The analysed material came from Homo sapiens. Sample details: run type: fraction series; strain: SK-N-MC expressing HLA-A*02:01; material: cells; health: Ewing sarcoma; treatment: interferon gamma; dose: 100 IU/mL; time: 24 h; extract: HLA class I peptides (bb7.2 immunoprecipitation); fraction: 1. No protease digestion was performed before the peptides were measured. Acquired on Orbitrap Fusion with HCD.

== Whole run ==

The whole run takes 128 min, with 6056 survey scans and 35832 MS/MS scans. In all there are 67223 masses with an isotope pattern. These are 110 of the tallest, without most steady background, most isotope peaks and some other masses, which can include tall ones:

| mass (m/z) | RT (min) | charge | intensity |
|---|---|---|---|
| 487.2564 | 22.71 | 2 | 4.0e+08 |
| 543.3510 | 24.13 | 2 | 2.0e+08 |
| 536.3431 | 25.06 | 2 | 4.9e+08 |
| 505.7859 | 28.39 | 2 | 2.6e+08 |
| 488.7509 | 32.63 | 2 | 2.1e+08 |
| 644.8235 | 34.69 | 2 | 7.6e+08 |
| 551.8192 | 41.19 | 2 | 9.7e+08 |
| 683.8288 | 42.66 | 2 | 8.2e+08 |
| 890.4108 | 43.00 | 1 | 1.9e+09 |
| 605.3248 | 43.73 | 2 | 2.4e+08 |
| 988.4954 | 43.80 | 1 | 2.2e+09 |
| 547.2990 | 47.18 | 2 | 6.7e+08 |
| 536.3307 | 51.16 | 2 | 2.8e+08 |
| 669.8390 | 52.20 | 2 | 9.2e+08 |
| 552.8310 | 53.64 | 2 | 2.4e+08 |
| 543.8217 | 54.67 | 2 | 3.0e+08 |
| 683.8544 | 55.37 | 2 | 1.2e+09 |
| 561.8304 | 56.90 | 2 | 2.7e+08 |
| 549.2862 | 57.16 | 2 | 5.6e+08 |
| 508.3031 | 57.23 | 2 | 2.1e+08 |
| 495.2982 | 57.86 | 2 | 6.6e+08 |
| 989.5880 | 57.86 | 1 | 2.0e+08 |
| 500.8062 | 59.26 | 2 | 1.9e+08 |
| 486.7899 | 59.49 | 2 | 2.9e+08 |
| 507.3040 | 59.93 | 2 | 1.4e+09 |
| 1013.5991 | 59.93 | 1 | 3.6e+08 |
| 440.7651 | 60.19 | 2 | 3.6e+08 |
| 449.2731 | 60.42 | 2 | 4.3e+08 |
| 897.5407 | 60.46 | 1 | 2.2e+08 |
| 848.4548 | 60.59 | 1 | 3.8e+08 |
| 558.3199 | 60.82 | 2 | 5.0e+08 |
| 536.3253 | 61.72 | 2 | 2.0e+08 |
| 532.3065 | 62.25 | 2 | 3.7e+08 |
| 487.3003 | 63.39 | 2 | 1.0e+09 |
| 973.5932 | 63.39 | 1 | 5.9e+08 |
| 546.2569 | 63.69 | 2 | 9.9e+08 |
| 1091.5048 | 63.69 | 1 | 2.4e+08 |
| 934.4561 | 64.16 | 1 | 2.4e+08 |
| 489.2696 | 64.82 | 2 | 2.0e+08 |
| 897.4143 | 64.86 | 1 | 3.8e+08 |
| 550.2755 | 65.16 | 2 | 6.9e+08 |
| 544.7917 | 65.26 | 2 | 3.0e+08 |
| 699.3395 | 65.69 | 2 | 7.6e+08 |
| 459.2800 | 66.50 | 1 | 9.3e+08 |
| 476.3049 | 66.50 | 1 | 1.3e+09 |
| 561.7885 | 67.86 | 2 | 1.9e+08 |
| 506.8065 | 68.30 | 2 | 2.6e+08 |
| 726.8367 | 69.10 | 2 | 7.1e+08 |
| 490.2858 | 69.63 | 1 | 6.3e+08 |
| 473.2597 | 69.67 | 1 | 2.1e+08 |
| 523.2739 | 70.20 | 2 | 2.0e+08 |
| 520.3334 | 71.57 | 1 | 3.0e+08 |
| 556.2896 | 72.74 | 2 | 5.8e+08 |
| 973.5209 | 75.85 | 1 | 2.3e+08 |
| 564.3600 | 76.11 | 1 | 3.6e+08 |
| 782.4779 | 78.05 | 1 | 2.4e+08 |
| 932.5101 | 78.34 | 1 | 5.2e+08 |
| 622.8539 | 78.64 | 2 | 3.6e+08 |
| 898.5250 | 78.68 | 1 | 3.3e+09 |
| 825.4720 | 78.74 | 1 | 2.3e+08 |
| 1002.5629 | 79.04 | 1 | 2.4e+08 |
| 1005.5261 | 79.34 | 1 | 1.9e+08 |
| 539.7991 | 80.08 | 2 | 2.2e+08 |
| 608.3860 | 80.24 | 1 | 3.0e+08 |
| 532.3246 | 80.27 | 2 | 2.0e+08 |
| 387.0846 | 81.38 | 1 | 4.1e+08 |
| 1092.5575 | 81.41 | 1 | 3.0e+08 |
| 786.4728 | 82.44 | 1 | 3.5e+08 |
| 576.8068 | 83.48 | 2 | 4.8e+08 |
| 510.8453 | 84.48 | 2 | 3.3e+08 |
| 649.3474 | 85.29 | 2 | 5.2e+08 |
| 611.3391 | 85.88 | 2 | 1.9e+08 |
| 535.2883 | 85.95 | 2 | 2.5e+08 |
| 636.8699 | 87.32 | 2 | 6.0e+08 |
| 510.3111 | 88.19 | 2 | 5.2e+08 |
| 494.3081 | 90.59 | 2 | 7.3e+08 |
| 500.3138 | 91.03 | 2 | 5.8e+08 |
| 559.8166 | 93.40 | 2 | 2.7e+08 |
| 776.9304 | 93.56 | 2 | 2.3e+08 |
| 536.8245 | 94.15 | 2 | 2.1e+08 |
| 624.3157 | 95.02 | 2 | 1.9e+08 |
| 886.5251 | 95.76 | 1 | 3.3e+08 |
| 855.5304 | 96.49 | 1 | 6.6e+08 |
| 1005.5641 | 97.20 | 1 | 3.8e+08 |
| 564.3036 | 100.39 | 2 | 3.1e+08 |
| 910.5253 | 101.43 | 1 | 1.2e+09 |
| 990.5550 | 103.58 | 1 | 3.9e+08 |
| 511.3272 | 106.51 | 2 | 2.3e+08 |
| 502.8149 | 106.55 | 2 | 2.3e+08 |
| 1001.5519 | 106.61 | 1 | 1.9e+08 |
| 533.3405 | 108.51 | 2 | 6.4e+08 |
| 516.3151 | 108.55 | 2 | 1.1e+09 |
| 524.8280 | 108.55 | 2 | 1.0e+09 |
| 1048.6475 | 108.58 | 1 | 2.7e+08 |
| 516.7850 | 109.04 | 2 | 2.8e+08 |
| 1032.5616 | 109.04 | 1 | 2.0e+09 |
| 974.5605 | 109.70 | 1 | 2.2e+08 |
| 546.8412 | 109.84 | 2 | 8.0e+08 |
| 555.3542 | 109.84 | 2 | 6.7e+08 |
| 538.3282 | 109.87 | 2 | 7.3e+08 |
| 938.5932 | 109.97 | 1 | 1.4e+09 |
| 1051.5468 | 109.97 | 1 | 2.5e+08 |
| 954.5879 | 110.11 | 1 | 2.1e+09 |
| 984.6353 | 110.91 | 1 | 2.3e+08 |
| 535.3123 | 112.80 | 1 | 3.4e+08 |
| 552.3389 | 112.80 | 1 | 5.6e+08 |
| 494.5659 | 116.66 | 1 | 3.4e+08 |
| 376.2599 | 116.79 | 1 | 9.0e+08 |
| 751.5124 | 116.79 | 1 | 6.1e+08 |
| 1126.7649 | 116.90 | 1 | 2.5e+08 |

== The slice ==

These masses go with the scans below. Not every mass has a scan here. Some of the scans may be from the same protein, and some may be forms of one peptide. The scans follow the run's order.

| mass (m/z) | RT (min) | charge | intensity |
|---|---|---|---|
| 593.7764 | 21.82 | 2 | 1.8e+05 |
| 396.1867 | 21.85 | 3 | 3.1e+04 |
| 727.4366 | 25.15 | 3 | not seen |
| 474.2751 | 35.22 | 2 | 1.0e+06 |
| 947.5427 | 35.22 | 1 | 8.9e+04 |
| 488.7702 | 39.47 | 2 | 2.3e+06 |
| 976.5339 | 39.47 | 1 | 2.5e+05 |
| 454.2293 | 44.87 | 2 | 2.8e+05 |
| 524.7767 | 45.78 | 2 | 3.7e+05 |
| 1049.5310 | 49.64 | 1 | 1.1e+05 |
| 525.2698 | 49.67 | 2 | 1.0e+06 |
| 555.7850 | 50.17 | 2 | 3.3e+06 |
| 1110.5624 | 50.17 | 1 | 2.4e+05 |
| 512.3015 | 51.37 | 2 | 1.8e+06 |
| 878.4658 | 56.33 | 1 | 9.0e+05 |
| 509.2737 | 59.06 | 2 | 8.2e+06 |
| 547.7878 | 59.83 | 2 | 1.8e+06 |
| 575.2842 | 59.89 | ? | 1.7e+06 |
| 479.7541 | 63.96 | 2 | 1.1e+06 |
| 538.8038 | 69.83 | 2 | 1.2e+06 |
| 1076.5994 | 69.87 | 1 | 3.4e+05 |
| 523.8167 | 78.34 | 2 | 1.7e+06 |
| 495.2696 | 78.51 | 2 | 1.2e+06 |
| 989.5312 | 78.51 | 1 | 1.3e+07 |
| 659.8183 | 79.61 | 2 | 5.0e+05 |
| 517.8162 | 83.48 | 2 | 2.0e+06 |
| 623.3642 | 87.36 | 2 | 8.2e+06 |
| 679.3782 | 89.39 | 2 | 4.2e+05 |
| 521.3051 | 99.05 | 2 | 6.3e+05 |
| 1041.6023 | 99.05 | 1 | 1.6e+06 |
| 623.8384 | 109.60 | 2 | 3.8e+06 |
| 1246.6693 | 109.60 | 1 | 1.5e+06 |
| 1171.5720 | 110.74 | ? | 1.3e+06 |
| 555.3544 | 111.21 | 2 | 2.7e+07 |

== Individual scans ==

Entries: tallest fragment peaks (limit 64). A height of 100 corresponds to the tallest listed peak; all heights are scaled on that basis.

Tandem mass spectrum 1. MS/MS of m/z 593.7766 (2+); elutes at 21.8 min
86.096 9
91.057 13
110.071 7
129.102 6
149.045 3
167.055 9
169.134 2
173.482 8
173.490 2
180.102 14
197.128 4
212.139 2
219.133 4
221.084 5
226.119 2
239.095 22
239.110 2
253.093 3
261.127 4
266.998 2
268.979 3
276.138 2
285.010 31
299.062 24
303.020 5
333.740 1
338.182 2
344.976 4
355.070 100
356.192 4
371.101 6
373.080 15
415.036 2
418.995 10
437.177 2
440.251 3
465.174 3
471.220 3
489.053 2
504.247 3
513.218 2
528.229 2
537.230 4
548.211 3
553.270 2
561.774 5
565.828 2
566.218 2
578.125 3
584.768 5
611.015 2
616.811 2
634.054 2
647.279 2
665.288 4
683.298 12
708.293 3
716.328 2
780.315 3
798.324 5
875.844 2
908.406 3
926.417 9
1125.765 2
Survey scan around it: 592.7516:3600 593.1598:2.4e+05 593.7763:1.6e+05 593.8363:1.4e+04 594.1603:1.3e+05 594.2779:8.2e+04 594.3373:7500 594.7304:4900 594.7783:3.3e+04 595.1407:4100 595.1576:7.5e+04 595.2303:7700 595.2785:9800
Ion assignments: 219.133 (y2 +TV); 356.192 (y3 +H); 471.220 (y4 +D); 683.298 (y6 +PD); 798.324 (y7 +D); 926.417 (y8 +K); 537.230 (y9 2+ +M(ox)); 261.127 (b2 +IM(ox)); 504.247 (b4 +KD); 716.328 (b6 +PD); 338.182 (y3-H2O); 665.288 (y6-H2O); 780.315 (y7-H2O); 908.406 (y8-H2O); 528.229 (y9-H2O 2+); 197.128 (b2-CH4SO); 440.251 (b4-CH4SO); 561.774 (prec-CH4SO 2+); 584.768 (prec-H2O 2+); 86.096 (imm. L/I); 110.071 (imm. H)
Peptide candidates:
1. IM(ox)KDPDDHTV (0.99)
Protein: NADH-cytochrome b5 reductase 3 (CYB5R3, P00387)

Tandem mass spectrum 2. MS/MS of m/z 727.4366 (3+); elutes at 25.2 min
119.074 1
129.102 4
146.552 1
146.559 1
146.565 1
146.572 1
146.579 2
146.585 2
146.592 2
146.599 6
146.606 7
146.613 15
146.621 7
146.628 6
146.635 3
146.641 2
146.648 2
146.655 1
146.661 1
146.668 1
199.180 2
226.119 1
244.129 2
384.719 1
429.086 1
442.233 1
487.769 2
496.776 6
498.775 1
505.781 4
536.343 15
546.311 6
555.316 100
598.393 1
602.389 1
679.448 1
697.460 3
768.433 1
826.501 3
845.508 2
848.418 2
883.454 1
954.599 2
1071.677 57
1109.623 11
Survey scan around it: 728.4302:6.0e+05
Ion assignments: none
Peptide candidates: not identified

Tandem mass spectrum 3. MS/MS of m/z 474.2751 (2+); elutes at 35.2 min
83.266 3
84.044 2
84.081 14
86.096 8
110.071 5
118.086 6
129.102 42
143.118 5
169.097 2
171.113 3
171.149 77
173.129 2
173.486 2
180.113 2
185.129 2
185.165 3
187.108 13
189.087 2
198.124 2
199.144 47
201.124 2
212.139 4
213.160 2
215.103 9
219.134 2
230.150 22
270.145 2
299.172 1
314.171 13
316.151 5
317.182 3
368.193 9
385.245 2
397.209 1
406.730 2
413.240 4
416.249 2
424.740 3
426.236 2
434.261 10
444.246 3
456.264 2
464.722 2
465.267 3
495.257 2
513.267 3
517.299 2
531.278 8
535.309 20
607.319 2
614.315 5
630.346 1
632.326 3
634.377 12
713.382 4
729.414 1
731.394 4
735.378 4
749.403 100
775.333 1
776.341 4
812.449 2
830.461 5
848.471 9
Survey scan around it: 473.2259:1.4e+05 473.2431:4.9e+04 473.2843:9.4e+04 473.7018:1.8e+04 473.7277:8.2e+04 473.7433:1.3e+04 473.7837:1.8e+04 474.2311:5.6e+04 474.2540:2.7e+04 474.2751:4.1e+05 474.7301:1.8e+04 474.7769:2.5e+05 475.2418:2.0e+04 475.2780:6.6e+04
Ion assignments: 118.086 (y1 +V); 219.134 (y2 +T); 434.261 (y4 +KS); 535.309 (y5 +T); 634.377 (y6 +V); 749.403 (y7 +D); 848.471 (y8 +V); 424.740 (y8 2+); 199.144 (b2 +VV); 314.171 (b3 +D); 413.240 (b4 +V); 729.414 (b7 +TKS); 830.461 (b8 +T); 201.124 (y2-H2O); 416.249 (y4-H2O); 517.299 (y5-H2O); 731.394 (y7-H2O); 812.449 (b8-H2O); 406.730 (b8-H2O 2+); 171.149 (a2); 385.245 (a4); 465.267 (prec-H2O 2+); 187.108 (internal-VD-CO); 189.087 (internal-ST); 212.139 (internal-TK-H2O); 215.103 (internal-VD); 230.150 (internal-TK); 299.172 (internal-TKS-H2O); 316.151 (internal-DVT); 317.182 (internal-TKS); 444.246 (internal-DVTK); 84.081 (imm. K-NH3)
Peptide candidates:
1. VVDVTKSTV (0.99)
Protein: Titin (TTN, Q8WZ42)

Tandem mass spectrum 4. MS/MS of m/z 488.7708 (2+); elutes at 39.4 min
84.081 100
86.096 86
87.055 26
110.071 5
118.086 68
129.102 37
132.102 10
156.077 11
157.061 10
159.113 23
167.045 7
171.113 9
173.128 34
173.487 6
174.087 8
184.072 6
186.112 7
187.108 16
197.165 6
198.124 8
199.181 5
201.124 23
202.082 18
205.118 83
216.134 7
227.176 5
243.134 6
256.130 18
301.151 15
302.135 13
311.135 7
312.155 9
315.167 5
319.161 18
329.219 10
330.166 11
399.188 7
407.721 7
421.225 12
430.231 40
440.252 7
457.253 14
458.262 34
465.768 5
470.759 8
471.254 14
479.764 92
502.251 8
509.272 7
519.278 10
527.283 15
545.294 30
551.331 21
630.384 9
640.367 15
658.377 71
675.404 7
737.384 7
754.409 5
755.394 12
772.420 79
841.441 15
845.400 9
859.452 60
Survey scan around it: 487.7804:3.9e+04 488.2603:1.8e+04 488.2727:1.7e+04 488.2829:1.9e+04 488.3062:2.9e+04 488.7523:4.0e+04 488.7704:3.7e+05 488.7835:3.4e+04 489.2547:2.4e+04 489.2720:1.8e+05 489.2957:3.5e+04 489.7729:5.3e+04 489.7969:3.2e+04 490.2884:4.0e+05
Ion assignments: 118.086 (y1 +V); 205.118 (y2 +S); 319.161 (y3 +N); 330.166 (b3 +ITD); 658.377 (b6 +ISK); 772.420 (b7 +N); 859.452 (b8 +S); 430.231 (b8 2+); 187.108 (y2-H2O); 301.151 (y3-H2O); 302.135 (y3-NH3); 312.155 (b3-H2O); 640.367 (b6-H2O); 754.409 (b7-H2O); 755.394 (b7-NH3); 841.441 (b8-H2O); 421.225 (b8-H2O 2+); 630.384 (a6); 479.764 (prec-H2O 2+); 173.128 (internal-IS-CO); 174.087 (internal-NS-CO); 184.072 (internal-NS-H2O); 198.124 (internal-SK-H2O); 201.124 (internal-IS); 202.082 (internal-NS); 216.134 (internal-SK); 329.219 (internal-ISK); 84.081 (imm. K-NH3); 86.096 (imm. L/I); 87.055 (imm. N)
Peptide candidates:
1. ITDISKNSV (0.85)
2. none of these (0.15)
Protein: Titin (TTN, Q8WZ42)

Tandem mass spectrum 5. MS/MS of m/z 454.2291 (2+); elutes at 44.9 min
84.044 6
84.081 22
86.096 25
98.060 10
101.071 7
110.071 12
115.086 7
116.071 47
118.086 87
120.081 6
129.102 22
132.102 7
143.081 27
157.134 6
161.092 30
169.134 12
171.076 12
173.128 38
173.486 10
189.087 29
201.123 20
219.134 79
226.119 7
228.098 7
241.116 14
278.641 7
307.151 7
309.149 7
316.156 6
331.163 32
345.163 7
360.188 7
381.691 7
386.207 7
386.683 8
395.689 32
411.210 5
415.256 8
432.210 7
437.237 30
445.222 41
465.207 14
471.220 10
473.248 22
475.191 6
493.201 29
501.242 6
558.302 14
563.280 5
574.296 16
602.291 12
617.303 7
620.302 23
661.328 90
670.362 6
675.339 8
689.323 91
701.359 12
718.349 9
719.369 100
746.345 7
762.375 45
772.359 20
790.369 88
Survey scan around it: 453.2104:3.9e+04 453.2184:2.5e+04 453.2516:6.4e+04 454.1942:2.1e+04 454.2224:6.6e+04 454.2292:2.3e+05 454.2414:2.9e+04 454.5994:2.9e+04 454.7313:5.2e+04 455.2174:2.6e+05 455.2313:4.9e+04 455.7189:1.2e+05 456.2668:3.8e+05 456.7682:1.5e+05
Ion assignments: none
Peptide candidates: unidentified

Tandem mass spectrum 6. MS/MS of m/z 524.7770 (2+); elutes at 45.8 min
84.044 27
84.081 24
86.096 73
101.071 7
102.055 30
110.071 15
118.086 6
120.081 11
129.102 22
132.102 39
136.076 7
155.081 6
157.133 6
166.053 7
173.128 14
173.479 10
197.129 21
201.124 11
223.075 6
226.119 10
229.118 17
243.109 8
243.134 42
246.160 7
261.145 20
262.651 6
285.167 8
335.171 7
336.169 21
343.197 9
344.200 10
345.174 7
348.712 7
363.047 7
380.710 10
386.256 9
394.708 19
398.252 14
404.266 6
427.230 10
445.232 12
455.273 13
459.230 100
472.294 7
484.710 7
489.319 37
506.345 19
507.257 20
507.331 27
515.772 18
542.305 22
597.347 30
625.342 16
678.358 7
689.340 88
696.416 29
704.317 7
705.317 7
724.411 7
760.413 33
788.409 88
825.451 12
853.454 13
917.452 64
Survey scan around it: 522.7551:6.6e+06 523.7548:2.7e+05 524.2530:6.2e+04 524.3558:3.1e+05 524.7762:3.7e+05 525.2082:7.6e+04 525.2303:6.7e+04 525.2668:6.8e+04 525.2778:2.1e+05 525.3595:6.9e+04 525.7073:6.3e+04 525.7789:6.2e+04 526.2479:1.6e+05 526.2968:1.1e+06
Ion assignments: 132.102 (y1 +I); 261.145 (y2 +E); 285.167 (b2 +RQ); 398.252 (b3 +L); 455.273 (b4 +G); 542.305 (b5 +S); 689.340 (b6 +M(ox)); 345.174 (b6 2+); 788.409 (b7 +V); 394.708 (b7 2+); 917.452 (b8 +E); 459.230 (b8 2+); 243.134 (y2-H2O); 262.651 (b5-H2O 2+); 625.342 (b6-CH4SO); 336.169 (b6-H2O 2+); 724.411 (b7-CH4SO); 853.454 (b8-CH4SO); 760.413 (a7); 515.772 (prec-H2O 2+); 201.124 (internal-VE-CO); 229.118 (internal-VE); 84.044 (imm. E-H2O); 86.096 (imm. L/I); 101.071 (imm. Q); 102.055 (imm. E)
Peptide candidates:
1. RQLGSM(ox)VEI (0.99)
Protein: E3 ubiquitin-protein ligase TRIM39 (TRIM39, Q9HCM9)

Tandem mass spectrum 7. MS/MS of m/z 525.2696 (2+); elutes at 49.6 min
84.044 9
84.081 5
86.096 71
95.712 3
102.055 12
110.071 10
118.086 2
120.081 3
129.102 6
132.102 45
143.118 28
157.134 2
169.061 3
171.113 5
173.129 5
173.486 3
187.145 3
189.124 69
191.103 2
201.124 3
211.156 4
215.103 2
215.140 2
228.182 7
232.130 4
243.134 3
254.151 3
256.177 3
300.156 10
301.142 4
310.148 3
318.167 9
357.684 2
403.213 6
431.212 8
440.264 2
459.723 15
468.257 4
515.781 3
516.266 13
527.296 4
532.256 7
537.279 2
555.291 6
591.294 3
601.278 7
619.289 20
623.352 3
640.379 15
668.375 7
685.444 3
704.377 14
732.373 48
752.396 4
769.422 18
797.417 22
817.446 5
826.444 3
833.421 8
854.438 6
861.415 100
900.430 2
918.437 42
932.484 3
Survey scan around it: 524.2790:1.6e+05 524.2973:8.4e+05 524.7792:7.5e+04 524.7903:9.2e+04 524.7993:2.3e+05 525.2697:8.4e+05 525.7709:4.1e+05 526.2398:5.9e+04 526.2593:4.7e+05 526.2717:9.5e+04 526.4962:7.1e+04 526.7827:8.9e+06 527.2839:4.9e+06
Ion assignments: 132.102 (y1 +L); 189.124 (y2 +G); 318.167 (y3 +E); 256.177 (b2 +RV); 403.213 (b3 +M(ox)); 532.256 (b4 +E); 619.289 (b5 +S); 310.148 (b5 2+); 732.373 (b6 +L); 861.415 (b7 +E); 431.212 (b7 2+); 918.437 (b8 +G); 459.723 (b8 2+); 171.113 (y2-H2O); 300.156 (y3-H2O); 468.257 (b4-CH4SO); 555.291 (b5-CH4SO); 601.278 (b5-H2O); 301.142 (b5-H2O 2+); 668.375 (b6-CH4SO); 357.684 (b6-H2O 2+); 797.417 (b7-CH4SO); 854.438 (b8-CH4SO); 900.430 (b8-H2O); 228.182 (a2); 591.294 (a5); 704.377 (a6); 833.421 (a7); 516.266 (prec-H2O 2+); 173.129 (internal-SL-CO); 201.124 (internal-SL); 215.140 (internal-LE-CO); 243.134 (internal-LE); 84.044 (imm. E-H2O); 86.096 (imm. L/I); 102.055 (imm. E)
Peptide candidates:
1. RVM(ox)ESLEGL (0.99)
Protein: Hypoxia-inducible lipid droplet-associated protein (HILPDA, Q9Y5L2)

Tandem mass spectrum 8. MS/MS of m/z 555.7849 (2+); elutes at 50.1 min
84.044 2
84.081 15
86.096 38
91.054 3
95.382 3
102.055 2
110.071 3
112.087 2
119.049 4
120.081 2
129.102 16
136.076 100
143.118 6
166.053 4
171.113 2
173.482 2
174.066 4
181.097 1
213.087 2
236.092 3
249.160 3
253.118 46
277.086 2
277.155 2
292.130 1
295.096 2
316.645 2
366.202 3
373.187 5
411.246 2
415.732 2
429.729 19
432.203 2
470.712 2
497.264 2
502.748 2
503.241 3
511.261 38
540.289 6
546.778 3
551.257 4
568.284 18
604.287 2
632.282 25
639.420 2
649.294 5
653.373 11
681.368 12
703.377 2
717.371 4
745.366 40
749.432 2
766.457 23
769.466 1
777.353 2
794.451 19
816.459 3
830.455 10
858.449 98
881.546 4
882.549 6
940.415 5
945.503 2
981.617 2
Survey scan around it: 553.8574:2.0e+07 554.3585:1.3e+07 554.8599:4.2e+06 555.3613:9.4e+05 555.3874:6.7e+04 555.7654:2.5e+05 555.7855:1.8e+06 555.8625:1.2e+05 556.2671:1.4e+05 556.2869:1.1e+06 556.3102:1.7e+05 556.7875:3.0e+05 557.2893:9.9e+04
Ion assignments: 253.118 (y2 +YA); 366.202 (y3 +L); 432.203 (b3 +RM(ox)Q); 503.241 (b4 +A); 632.282 (b5 +E); 316.645 (b5 2+); 745.366 (b6 +L); 373.187 (b6 2+); 858.449 (b7 +L); 429.729 (b7 2+); 511.261 (b8 2+ +Y); 568.284 (b5-CH4SO); 681.368 (b6-CH4SO); 794.451 (b7-CH4SO); 502.748 (b8-NH3 2+); 604.287 (a5); 717.371 (a6); 830.455 (a7); 546.778 (prec-H2O 2+); 249.160 (internal-LY-CO); 277.155 (internal-LY); 84.044 (imm. E-H2O); 86.096 (imm. L/I); 102.055 (imm. E); 112.087 (imm. R-NH3); 136.076 (imm. Y)
Peptide candidates:
1. RM(ox)QAELLYA (0.99)
Protein: Sestrin-1 (SESN1, Q9Y6P5) (or a close relative)

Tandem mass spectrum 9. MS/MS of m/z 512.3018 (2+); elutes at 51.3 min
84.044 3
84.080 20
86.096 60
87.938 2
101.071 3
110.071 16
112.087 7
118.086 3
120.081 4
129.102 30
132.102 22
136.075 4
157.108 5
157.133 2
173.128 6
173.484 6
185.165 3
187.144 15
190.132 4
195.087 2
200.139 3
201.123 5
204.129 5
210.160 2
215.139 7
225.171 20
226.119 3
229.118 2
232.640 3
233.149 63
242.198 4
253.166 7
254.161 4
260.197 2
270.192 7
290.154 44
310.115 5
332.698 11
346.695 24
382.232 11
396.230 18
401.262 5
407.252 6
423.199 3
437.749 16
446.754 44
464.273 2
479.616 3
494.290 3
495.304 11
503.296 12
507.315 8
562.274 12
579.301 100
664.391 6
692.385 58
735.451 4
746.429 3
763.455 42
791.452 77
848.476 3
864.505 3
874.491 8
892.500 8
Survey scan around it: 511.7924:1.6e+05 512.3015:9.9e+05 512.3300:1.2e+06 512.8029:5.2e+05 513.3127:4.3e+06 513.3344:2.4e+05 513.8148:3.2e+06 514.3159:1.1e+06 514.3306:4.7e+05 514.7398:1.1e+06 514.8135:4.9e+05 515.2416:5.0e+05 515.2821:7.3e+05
Ion assignments: 132.102 (y1 +I); 233.149 (y2 +T); 270.192 (b2 +RL); 407.252 (b3 +H); 464.273 (b4 +G); 232.640 (b4 2+); 579.301 (b5 +D); 290.154 (b5 2+); 692.385 (b6 +L); 346.695 (b6 2+); 791.452 (b7 +V); 396.230 (b7 2+); 892.500 (b8 +T); 446.754 (b8 2+); 215.139 (y2-H2O); 253.166 (b2-NH3); 562.274 (b5-NH3); 874.491 (b8-H2O); 437.749 (b8-H2O 2+); 242.198 (a2); 664.391 (a6); 763.455 (a7); 864.505 (a8); 503.296 (prec-H2O 2+); 173.128 (internal-VT-CO); 195.087 (internal-HG); 201.123 (internal-VT); 229.118 (internal-DL); 310.115 (internal-HGD); 423.199 (internal-LHGD); 86.096 (imm. L/I); 110.071 (imm. H); 112.087 (imm. R-NH3)
Peptide candidates:
1. RLHGDLVTI (0.99)
Protein: Titin (TTN, Q8WZ42)

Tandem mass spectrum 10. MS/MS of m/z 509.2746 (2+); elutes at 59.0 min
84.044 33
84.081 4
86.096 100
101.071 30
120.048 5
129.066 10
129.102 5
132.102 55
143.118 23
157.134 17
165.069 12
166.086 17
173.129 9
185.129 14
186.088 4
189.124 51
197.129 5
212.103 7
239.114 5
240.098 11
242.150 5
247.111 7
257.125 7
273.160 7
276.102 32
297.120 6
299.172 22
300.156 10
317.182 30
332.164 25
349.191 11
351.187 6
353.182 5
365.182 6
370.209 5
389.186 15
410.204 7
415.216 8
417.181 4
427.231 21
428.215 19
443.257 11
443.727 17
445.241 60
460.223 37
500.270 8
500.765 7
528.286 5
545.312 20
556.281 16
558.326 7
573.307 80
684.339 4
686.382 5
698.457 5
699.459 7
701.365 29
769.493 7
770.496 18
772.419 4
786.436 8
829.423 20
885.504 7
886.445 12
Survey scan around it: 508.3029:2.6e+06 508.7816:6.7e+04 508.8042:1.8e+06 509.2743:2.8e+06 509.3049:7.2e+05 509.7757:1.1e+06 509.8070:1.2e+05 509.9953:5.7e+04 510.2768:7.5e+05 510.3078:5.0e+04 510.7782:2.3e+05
Ion assignments: 132.102 (y1 +L); 189.124 (y2 +G); 317.182 (y3 +Q); 445.241 (y4 +Q); 558.326 (y5 +I); 686.382 (y6 +Q); 185.129 (b2 +AL); 332.164 (b3 +M(ox)); 460.223 (b4 +Q); 573.307 (b5 +I); 701.365 (b6 +Q); 829.423 (b7 +Q); 886.445 (b8 +G); 299.172 (y3-H2O); 300.156 (y3-NH3); 427.231 (y4-H2O); 428.215 (y4-NH3); 556.281 (b5-NH3); 684.339 (b6-NH3); 157.134 (a2); 545.312 (a5); 500.270 (prec-H2O 2+); 500.765 (prec-NH3 2+); 186.088 (internal-QG); 242.150 (internal-QI); 257.125 (internal-QQ); 276.102 (internal-M(ox)Q); 370.209 (internal-QIQ); 389.186 (internal-LM(ox)Q); 84.044 (imm. Q-NH3); 86.096 (imm. L/I); 101.071 (imm. Q)
Peptide candidates:
1. ALM(ox)QIQQGL (0.99)
Protein: Ubiquilin-2 (UBQLN2, Q9UHD9)

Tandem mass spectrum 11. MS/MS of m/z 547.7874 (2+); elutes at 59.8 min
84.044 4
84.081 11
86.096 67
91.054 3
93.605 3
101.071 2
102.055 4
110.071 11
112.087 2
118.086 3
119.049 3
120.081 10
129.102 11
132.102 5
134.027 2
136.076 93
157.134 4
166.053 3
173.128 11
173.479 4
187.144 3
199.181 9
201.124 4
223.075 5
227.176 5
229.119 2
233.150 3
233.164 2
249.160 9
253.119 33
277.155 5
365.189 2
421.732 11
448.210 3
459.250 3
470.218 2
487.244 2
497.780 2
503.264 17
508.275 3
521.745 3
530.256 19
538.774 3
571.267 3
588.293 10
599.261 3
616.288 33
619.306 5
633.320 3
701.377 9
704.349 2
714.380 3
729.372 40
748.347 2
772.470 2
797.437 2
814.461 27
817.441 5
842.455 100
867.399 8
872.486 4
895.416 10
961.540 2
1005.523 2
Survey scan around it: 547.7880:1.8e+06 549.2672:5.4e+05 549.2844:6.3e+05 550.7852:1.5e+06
Relative to scan 8, this peptide measures about 15.99 Da lighter. The peaks in common include that scan's y2. Shifted by that mass, divided by the ion's charge: that scan's b4 to 487.244, b5 to 616.288, b6 to 729.372, b6 2+ to 365.189, b7 to 842.455.
Ion assignments: 253.119 (y2 +YA); 487.244 (b4); 616.288 (b5 +E); 729.372 (b6 +L); 365.189 (b6 2+); 842.455 (b7 +L); 421.732 (b7 2+); 1005.523 (b8 +Y); 503.264 (b8 2+); 470.218 (b4-NH3); 599.261 (b5-NH3); 459.250 (a4); 588.293 (a5); 701.377 (a6); 814.461 (a7); 199.181 (internal-LL-CO); 227.176 (internal-LL); 249.160 (internal-LY-CO); 277.155 (internal-LY); 84.044 (imm. E-H2O); 86.096 (imm. L/I); 101.071 (imm. Q); 102.055 (imm. E); 112.087 (imm. R-NH3); 136.076 (imm. Y)
Peptide candidates:
1. RMQAELLYA (0.99)
Protein: Sestrin-1 (SESN1, Q9Y6P5) (or a close relative)

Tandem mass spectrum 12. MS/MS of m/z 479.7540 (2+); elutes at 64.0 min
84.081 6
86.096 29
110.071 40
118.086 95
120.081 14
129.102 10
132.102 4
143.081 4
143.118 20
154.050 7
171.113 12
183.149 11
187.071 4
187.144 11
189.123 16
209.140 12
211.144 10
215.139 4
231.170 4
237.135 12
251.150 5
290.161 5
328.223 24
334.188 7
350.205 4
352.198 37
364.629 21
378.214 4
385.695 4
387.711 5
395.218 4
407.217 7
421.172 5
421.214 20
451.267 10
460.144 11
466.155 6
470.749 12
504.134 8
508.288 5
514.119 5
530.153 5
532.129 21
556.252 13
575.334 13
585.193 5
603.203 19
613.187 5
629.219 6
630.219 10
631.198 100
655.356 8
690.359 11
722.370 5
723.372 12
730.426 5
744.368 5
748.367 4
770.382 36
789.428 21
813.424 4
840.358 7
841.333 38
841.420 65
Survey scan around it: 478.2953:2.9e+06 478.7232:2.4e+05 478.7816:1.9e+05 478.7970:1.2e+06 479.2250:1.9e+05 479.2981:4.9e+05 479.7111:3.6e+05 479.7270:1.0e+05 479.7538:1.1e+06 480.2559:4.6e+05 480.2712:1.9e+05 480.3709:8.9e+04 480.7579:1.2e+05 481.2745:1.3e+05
Ion assignments: 118.086 (y1 +V); 189.123 (y2 +A); 744.368 (y7); 215.139 (b2 +TI); 352.198 (b3 +H); 451.267 (b4 +V); 508.288 (b5 +G); 655.356 (b6 +F); 770.382 (b7 +D); 385.695 (b7 2+); 841.420 (b8 +A); 421.214 (b8 2+); 171.113 (y2-H2O); 334.188 (b3-H2O); 187.144 (a2); 813.424 (a8); 470.749 (prec-H2O 2+); 187.071 (internal-DA); 209.140 (internal-HV-CO); 237.135 (internal-HV); 251.150 (internal-IH); 86.096 (imm. L/I); 110.071 (imm. H); 120.081 (imm. F)
Peptide candidates:
1. TIHVGFDAV (0.99)
Protein: Serine/threonine-protein kinase PAK 1 (PAK1, Q13153) (or a close relative)

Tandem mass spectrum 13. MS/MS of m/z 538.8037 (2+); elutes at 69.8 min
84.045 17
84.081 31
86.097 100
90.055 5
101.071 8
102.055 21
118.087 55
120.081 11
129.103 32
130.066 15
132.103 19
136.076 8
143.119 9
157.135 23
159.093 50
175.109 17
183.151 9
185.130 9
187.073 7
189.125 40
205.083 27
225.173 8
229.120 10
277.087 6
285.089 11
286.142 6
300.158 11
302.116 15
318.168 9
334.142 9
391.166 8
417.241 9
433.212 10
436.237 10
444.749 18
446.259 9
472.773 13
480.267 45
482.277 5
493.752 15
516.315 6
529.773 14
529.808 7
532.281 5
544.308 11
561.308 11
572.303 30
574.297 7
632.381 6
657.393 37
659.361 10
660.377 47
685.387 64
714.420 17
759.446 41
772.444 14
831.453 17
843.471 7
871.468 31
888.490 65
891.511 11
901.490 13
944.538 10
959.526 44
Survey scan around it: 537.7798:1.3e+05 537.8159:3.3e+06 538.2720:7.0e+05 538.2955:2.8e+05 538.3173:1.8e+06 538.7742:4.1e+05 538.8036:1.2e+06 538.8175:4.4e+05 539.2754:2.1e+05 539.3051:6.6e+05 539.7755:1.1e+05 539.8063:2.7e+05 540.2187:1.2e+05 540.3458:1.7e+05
Ion assignments: 118.087 (y1 +V); 189.125 (y2 +A); 318.168 (y3 +E); 417.241 (y4 +V); 561.308 (b5); 660.377 (b6 +V); 759.446 (b7 +V); 888.490 (b8 +E); 444.749 (b8 2+); 959.526 (b9 +A); 480.267 (b9 2+); 300.158 (y3-H2O); 871.468 (b8-NH3); 436.237 (b8-NH3 2+); 632.381 (a6); 286.142 (internal-DAV); 334.142 (internal-FDA); 433.212 (internal-VFDA); 84.045 (imm. E-H2O); 84.081 (imm. K-NH3); 102.055 (imm. E); 120.081 (imm. F)
Peptide candidates:
1. KVFDAVVEAV (0.99)
Protein: Beta-secretase 2 (BACE2, Q9Y5Z0)

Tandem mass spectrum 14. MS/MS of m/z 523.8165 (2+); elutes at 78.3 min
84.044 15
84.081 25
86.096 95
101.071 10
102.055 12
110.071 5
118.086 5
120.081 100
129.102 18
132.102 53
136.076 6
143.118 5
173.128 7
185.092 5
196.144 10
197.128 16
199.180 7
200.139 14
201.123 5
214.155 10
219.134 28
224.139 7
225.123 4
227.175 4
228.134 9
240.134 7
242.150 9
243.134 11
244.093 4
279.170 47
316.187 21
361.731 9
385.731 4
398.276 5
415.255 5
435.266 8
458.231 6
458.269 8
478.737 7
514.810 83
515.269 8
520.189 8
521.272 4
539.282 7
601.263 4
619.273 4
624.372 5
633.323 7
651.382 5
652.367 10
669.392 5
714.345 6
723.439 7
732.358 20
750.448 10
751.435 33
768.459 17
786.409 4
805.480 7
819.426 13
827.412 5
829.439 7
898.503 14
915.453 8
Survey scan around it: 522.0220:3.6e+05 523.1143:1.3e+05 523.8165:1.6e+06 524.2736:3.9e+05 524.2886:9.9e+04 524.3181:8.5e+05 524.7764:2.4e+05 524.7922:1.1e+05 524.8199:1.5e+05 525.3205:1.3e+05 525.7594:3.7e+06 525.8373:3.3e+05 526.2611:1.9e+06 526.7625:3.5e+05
Ion assignments: 132.102 (y1 +L); 279.170 (y2 +F); 805.480 (y7); 242.150 (b2 +QL); 669.392 (b6); 768.459 (b7 +V); 458.269 (b8 2+ +F); 224.139 (b2-H2O); 225.123 (b2-NH3); 539.282 (b5-NH3); 651.382 (b6-H2O); 652.367 (b6-NH3); 750.448 (b7-H2O); 751.435 (b7-NH3); 898.503 (b8-NH3); 101.071 (a1); 214.155 (a2); 514.810 (prec-H2O 2+); 243.134 (internal-LE); 398.276 (internal-KGLV); 84.044 (imm. E-H2O); 84.081 (imm. K-NH3); 86.096 (imm. L/I); 102.055 (imm. E); 120.081 (imm. F)
Peptide candidates:
1. QLEKGLVFL (0.99)
Protein: Mitochondrial ribosome and complex I assembly factor AltMIEF1 (MIEF1, L0R8F8)

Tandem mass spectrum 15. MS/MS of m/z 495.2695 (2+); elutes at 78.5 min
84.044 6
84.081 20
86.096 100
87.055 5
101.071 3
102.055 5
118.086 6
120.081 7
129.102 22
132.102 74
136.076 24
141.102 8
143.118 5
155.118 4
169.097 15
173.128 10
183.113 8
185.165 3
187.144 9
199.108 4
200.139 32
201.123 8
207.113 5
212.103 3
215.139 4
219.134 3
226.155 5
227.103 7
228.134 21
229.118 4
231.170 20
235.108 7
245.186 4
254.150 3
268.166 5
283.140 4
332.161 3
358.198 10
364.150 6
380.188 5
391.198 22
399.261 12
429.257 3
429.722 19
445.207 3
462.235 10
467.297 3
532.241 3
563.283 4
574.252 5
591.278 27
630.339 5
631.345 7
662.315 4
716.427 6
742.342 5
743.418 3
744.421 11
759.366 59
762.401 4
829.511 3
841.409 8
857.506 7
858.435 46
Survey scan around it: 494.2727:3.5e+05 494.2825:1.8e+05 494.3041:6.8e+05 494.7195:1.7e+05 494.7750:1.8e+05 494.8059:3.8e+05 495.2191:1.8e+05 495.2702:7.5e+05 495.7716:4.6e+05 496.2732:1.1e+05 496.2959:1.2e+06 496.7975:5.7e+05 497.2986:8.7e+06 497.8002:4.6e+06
Ion assignments: 132.102 (y1 +L); 231.170 (y2 +V); 399.261 (y4 +PA); 762.401 (y7 +YAE); 228.134 (b2 +NL); 391.198 (b3 +Y); 462.235 (b4 +A); 591.278 (b5 +E); 759.366 (b7 +PA); 858.435 (b8 +V); 445.207 (b4-NH3); 574.252 (b5-NH3); 742.342 (b7-NH3); 841.409 (b8-NH3); 87.055 (a1); 200.139 (a2); 563.283 (a5); 141.102 (internal-PA-CO); 169.097 (internal-PA); 199.108 (internal-EP-CO); 207.113 (internal-YA-CO); 227.103 (internal-EP); 235.108 (internal-YA); 268.166 (internal-PAV); 364.150 (internal-YAE); 84.044 (imm. E-H2O); 86.096 (imm. L/I); 102.055 (imm. E); 136.076 (imm. Y)
Peptide candidates:
1. NLYAEPAVL (0.99)
Protein: Ribose-phosphate pyrophosphokinase 1 (PRPS1, P60891) (or a close relative)

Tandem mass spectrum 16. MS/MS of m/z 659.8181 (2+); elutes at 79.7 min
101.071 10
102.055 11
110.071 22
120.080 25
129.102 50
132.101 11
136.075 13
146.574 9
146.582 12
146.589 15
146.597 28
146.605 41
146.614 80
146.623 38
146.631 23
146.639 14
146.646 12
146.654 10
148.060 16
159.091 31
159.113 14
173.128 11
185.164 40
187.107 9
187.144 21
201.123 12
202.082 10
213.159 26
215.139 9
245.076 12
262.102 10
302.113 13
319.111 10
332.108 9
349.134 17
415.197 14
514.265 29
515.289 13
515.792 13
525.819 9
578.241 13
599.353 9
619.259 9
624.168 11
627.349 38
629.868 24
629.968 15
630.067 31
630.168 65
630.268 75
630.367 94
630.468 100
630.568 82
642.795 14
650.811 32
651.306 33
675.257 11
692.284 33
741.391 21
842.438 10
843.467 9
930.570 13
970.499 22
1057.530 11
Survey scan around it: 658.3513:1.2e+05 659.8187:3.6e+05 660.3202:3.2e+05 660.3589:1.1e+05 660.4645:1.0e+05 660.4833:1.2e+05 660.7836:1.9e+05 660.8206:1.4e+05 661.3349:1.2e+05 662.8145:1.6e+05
Ion assignments: 148.060 (y1 +E); 262.102 (y2 +N); 349.134 (y3 +S); 578.241 (y5 +TQ); 692.284 (y6 +N); 213.159 (b2 +VL); 514.265 (b4 +WD); 627.349 (b5 +I); 741.391 (b6 +N); 842.438 (b7 +T); 970.499 (b8 +Q); 1057.530 (b9 +S); 245.076 (y2-NH3); 332.108 (y3-NH3); 675.257 (y6-NH3); 185.164 (a2); 599.353 (a5); 650.811 (prec-H2O 2+); 651.306 (prec-NH3 2+); 415.197 (internal-LWD); 101.071 (imm. Q); 102.055 (imm. E); 159.091 (imm. W)
Peptide candidates:
1. VLWDINTQSNE (0.99)
Protein: Retinol dehydrogenase 10 (RDH10, Q8IZV5)

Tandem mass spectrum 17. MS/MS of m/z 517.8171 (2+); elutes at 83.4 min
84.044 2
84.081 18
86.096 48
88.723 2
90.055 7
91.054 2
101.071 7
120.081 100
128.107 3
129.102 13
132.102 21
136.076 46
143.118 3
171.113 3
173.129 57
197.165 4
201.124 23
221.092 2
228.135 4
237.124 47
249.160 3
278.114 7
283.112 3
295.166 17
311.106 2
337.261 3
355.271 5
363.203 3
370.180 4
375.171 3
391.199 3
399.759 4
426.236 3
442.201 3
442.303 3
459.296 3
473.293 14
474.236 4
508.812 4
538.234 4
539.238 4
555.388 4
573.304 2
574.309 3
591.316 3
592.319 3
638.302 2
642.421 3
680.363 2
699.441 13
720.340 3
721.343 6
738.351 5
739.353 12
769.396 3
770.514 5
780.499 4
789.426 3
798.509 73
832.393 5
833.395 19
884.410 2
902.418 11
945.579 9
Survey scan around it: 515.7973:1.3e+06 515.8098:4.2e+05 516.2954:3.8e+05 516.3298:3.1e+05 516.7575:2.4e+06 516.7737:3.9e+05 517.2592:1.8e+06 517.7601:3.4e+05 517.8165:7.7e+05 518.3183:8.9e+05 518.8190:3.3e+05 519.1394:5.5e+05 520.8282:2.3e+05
Ion assignments: 90.055 (y1 +A); 237.124 (y2 +F); 680.363 (y7); 355.271 (b3 +KLL); 442.303 (b4 +S); 555.388 (b5 +L); 642.421 (b6 +S); 699.441 (b7 +G); 798.509 (b8 +V); 399.759 (b8 2+); 945.579 (b9 +F); 473.293 (b9 2+); 337.261 (b3-H2O); 780.499 (b8-H2O); 770.514 (a8); 508.812 (prec-H2O 2+); 391.199 (internal-SGVF); 84.081 (imm. K-NH3); 86.096 (imm. L/I); 120.081 (imm. F)
Peptide candidates:
1. KLLSLSGVFA (0.99)
Protein: Pseudouridylate synthase TRUB1 (TRUB1, Q8WWH5)
Likely also present: TVYGGLM(ox)YI (2+), giving 132.102 (y1); 201.124 (b2); 295.166 (y2); 442.201 (y3); 591.316 (b6); 738.351 (b7); 832.393 (y7)

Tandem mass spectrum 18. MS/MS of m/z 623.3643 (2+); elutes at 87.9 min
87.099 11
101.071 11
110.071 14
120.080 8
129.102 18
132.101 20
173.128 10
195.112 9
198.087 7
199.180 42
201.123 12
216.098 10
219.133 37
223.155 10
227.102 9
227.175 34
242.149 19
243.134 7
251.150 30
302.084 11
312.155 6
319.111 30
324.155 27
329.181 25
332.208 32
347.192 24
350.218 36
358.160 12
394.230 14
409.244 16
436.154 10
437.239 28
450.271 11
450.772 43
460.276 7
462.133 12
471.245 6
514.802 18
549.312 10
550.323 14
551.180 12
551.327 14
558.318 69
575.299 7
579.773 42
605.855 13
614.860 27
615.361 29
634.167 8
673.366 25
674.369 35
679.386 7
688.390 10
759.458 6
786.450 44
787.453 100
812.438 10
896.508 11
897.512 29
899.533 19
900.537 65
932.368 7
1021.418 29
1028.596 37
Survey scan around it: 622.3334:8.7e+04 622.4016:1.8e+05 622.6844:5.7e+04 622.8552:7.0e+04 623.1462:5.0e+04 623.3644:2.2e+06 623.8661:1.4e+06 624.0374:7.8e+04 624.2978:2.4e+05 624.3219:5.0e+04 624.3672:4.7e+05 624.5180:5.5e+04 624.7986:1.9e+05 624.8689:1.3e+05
Ion assignments: 132.101 (y1 +L); 219.133 (y2 +S); 347.192 (y3 +Q); 460.276 (y4 +I); 896.508 (y8); 251.150 (b2 +HL); 350.218 (b3 +V); 673.366 (b6 +PPE); 786.450 (b7 +I); 899.533 (b8 +I); 450.271 (b8 2+); 201.123 (y2-H2O); 329.181 (y3-H2O); 332.208 (b3-H2O); 223.155 (a2); 324.155 (internal-PPE); 437.239 (internal-PPEI); 550.323 (internal-PPEII); 101.071 (imm. Q); 110.071 (imm. H)
Peptide candidates:
1. HLVPPEIIQSL (0.99)
Protein: Protein SDA1 homolog (SDAD1, Q9NVU7)

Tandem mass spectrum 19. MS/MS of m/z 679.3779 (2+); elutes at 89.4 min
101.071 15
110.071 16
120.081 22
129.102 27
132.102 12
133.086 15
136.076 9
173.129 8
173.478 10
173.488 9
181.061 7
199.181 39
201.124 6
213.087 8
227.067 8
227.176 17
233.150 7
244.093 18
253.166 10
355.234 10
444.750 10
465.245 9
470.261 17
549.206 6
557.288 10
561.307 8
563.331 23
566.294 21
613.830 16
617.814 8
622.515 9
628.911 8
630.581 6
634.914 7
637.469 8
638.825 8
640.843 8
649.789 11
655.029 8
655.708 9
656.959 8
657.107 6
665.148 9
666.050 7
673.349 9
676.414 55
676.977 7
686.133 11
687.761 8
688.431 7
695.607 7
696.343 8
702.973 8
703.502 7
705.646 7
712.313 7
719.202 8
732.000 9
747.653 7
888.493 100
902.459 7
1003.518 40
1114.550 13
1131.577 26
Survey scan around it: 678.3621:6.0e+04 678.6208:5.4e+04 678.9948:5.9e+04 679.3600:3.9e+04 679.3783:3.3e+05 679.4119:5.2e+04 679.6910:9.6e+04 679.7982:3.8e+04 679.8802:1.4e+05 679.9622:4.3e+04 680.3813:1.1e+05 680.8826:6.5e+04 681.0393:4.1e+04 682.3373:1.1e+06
Ion assignments: 132.102 (y1 +L); 563.331 (y4 +RQF); 676.414 (y5 +L); 888.493 (y7 +PD); 444.750 (y7 2+); 1003.518 (y8 +D); 1131.577 (y9 +Q); 566.294 (y9 2+); 227.176 (b2 +LL); 355.234 (b3 +Q); 470.261 (b4 +D); 613.830 (b10 2+); 1114.550 (y9-NH3); 557.288 (y9-H2O 2+); 199.181 (a2); 213.087 (internal-DP); 244.093 (internal-QD); 101.071 (imm. Q); 120.081 (imm. F)
Peptide candidates:
1. LLQDPDLRQFL (0.99)
Protein: Sorting nexin-2 (SNX2, O60749)

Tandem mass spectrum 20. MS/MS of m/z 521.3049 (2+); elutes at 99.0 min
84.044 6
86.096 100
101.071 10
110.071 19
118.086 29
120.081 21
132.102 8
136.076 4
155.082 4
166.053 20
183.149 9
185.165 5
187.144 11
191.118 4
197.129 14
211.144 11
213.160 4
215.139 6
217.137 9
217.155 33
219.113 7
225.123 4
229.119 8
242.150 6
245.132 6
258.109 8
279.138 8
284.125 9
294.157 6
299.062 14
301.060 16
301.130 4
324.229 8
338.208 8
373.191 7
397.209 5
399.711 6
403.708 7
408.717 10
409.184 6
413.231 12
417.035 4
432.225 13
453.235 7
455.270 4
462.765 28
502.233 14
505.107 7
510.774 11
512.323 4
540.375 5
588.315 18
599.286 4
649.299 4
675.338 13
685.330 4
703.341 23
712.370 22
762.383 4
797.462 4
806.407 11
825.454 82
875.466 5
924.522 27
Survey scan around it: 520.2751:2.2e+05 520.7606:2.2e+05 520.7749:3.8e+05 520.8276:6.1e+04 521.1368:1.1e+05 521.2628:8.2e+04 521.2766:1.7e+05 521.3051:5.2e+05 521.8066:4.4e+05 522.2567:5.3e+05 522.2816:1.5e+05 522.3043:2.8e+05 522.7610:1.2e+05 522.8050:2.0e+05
Ion assignments: 118.086 (y1 +V); 217.155 (y2 +V); 540.375 (y5 +PLL); 245.132 (b2 +ML); 373.191 (b3 +Q); 502.233 (b4 +E); 599.286 (b5 +P); 712.370 (b6 +L); 825.454 (b7 +L); 924.522 (b8 +V); 217.137 (a2); 797.462 (a7); 183.149 (internal-PL-CO); 185.165 (internal-LV-CO); 211.144 (internal-PL); 213.160 (internal-LV); 242.150 (internal-LQ); 258.109 (internal-QE); 324.229 (internal-PLL); 84.044 (imm. E-H2O); 86.096 (imm. L/I); 101.071 (imm. Q)
Peptide candidates:
1. MLQEPLLVV (0.99)
Protein: Dolichyl-diphosphooligosaccharide--protein glycosyltransferase subunit 1 (RPN1, P04843)

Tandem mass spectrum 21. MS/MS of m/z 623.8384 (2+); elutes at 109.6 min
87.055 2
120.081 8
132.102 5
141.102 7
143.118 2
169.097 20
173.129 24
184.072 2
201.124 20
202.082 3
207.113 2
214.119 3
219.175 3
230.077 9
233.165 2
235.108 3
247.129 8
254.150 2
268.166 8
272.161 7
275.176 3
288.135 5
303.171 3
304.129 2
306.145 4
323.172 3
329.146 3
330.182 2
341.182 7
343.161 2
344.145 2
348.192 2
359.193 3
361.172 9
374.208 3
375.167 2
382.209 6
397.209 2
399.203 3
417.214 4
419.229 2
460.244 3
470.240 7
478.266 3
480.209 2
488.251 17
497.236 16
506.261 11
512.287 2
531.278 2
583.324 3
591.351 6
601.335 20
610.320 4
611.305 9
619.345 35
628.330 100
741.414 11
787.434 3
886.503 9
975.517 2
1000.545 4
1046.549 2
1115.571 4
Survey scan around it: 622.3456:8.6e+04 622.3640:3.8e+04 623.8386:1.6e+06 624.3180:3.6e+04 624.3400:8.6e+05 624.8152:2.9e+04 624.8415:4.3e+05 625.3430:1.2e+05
Ion assignments: 132.102 (y1 +L); 247.129 (y2 +D); 361.172 (y3 +N); 460.244 (y4 +V); 531.278 (y5 +A); 628.330 (y6 +P); 741.414 (y7 +I); 975.517 (y9 +SF); 1046.549 (y10 +A); 201.124 (b2 +SL); 272.161 (b3 +A); 359.193 (b4 +S); 506.261 (b5 +F); 619.345 (b6 +I); 787.434 (b8 +PA); 886.503 (b9 +V); 1000.545 (b10 +N); 1115.571 (b11 +D); 343.161 (y3-H2O); 344.145 (y3-NH3); 610.320 (y6-H2O); 611.305 (y6-NH3); 254.150 (b3-H2O); 341.182 (b4-H2O); 488.251 (b5-H2O); 601.335 (b6-H2O); 173.129 (a2); 478.266 (a5); 591.351 (a6); 141.102 (internal-PA-CO); 169.097 (internal-PA); 202.082 (internal-ND-CO); 207.113 (internal-SF-CO); 214.119 (internal-VN); 230.077 (internal-ND); 235.108 (internal-SF); 268.166 (internal-PAV); 288.135 (internal-ASF-H2O); 306.145 (internal-ASF); 329.146 (internal-VND); 330.182 (internal-SFI-H2O); 348.192 (internal-SFI); 382.209 (internal-PAVN); 419.229 (internal-LASF); 497.236 (internal-PAVND); 87.055 (imm. N); 120.081 (imm. F)
Peptide candidates:
1. SLASFIPAVNDL (0.99)
Protein: HAUS augmin-like complex subunit 1 (HAUS1, Q96CS2)

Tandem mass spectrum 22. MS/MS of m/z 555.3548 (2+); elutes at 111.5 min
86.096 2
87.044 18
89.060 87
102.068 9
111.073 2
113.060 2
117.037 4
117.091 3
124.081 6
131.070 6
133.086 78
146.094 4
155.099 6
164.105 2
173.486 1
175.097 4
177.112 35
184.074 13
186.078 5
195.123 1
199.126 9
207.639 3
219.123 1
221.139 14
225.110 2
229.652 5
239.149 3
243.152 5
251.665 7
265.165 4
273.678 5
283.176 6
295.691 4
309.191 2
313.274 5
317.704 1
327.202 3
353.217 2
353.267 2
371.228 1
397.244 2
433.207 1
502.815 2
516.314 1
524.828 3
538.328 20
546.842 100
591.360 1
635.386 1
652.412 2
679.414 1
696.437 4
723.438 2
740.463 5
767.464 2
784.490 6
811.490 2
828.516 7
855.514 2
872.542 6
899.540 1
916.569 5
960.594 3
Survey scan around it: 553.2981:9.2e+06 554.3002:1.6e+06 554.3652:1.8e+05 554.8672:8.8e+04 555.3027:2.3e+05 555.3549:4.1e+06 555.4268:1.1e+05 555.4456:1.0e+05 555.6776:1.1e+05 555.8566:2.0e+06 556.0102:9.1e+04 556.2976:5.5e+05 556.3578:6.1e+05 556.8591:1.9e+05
Ion assignments: none
Peptide candidates: no reliable match

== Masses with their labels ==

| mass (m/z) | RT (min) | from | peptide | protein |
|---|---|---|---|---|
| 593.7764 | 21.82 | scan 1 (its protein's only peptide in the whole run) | IM(ox)KDPDDHTV | CYB5R3 (rests on one peptide) |
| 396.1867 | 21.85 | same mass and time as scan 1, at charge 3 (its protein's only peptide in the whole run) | IM(ox)KDPDDHTV | CYB5R3 (rests on one peptide) |
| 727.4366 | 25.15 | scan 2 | unlabelled | - |
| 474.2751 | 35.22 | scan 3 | VVDVTKSTV | TTN |
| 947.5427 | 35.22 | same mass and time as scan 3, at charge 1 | VVDVTKSTV | TTN |
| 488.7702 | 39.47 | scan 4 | ITDISKNSV | TTN |
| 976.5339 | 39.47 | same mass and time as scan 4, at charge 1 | ITDISKNSV | TTN |
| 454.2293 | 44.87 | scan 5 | unlabelled | - |
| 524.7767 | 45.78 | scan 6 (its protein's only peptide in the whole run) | RQLGSM(ox)VEI | TRIM39 (rests on one peptide) |
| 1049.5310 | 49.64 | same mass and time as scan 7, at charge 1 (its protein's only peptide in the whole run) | RVM(ox)ESLEGL | HILPDA (rests on one peptide) |
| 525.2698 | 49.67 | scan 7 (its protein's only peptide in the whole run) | RVM(ox)ESLEGL | HILPDA (rests on one peptide) |
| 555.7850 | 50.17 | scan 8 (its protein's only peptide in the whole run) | RM(ox)QAELLYA | SESN1 (or a close relative) (rests on one peptide) |
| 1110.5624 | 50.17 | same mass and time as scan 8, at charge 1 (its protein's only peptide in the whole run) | RM(ox)QAELLYA | SESN1 (or a close relative) (rests on one peptide) |
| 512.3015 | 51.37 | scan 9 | RLHGDLVTI | TTN |
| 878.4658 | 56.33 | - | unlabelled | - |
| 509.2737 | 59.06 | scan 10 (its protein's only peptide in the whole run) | ALM(ox)QIQQGL | UBQLN2 (rests on one peptide) |
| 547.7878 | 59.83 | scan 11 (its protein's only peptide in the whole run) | RMQAELLYA | SESN1 (or a close relative) (rests on one peptide) |
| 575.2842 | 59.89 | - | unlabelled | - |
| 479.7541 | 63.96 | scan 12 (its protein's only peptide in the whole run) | TIHVGFDAV | PAK1 (or a close relative) (rests on one peptide) |
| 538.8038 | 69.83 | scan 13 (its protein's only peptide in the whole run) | KVFDAVVEAV | BACE2 (rests on one peptide) |
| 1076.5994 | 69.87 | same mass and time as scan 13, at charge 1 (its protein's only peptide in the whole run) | KVFDAVVEAV | BACE2 (rests on one peptide) |
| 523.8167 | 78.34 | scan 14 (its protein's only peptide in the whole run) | QLEKGLVFL | MIEF1 (rests on one peptide) |
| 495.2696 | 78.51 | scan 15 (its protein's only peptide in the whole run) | NLYAEPAVL | PRPS1 (or a close relative) (rests on one peptide) |
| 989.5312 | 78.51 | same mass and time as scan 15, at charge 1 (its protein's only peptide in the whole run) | NLYAEPAVL | PRPS1 (or a close relative) (rests on one peptide) |
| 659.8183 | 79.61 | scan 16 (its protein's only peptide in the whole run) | VLWDINTQSNE | RDH10 (rests on one peptide) |
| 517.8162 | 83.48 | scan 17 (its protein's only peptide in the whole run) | KLLSLSGVFA | TRUB1 (rests on one peptide) |
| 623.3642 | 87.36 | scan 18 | HLVPPEIIQSL | SDAD1 |
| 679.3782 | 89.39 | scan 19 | LLQDPDLRQFL | SNX2 |
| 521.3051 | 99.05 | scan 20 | MLQEPLLVV | RPN1 |
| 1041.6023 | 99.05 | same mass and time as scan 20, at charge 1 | MLQEPLLVV | RPN1 |
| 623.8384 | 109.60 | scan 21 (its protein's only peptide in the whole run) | SLASFIPAVNDL | HAUS1 (rests on one peptide) |
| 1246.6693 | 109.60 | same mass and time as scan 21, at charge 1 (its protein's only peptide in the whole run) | SLASFIPAVNDL | HAUS1 (rests on one peptide) |
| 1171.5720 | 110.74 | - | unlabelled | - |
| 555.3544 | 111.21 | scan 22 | unlabelled | - |

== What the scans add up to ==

- Scans 3, 4 and 9: 3 peptides of Titin (TTN, Q8WZ42). These scans cover residues 27703-27711, 29978-29986 and 30570-30578 of its 34350 residues.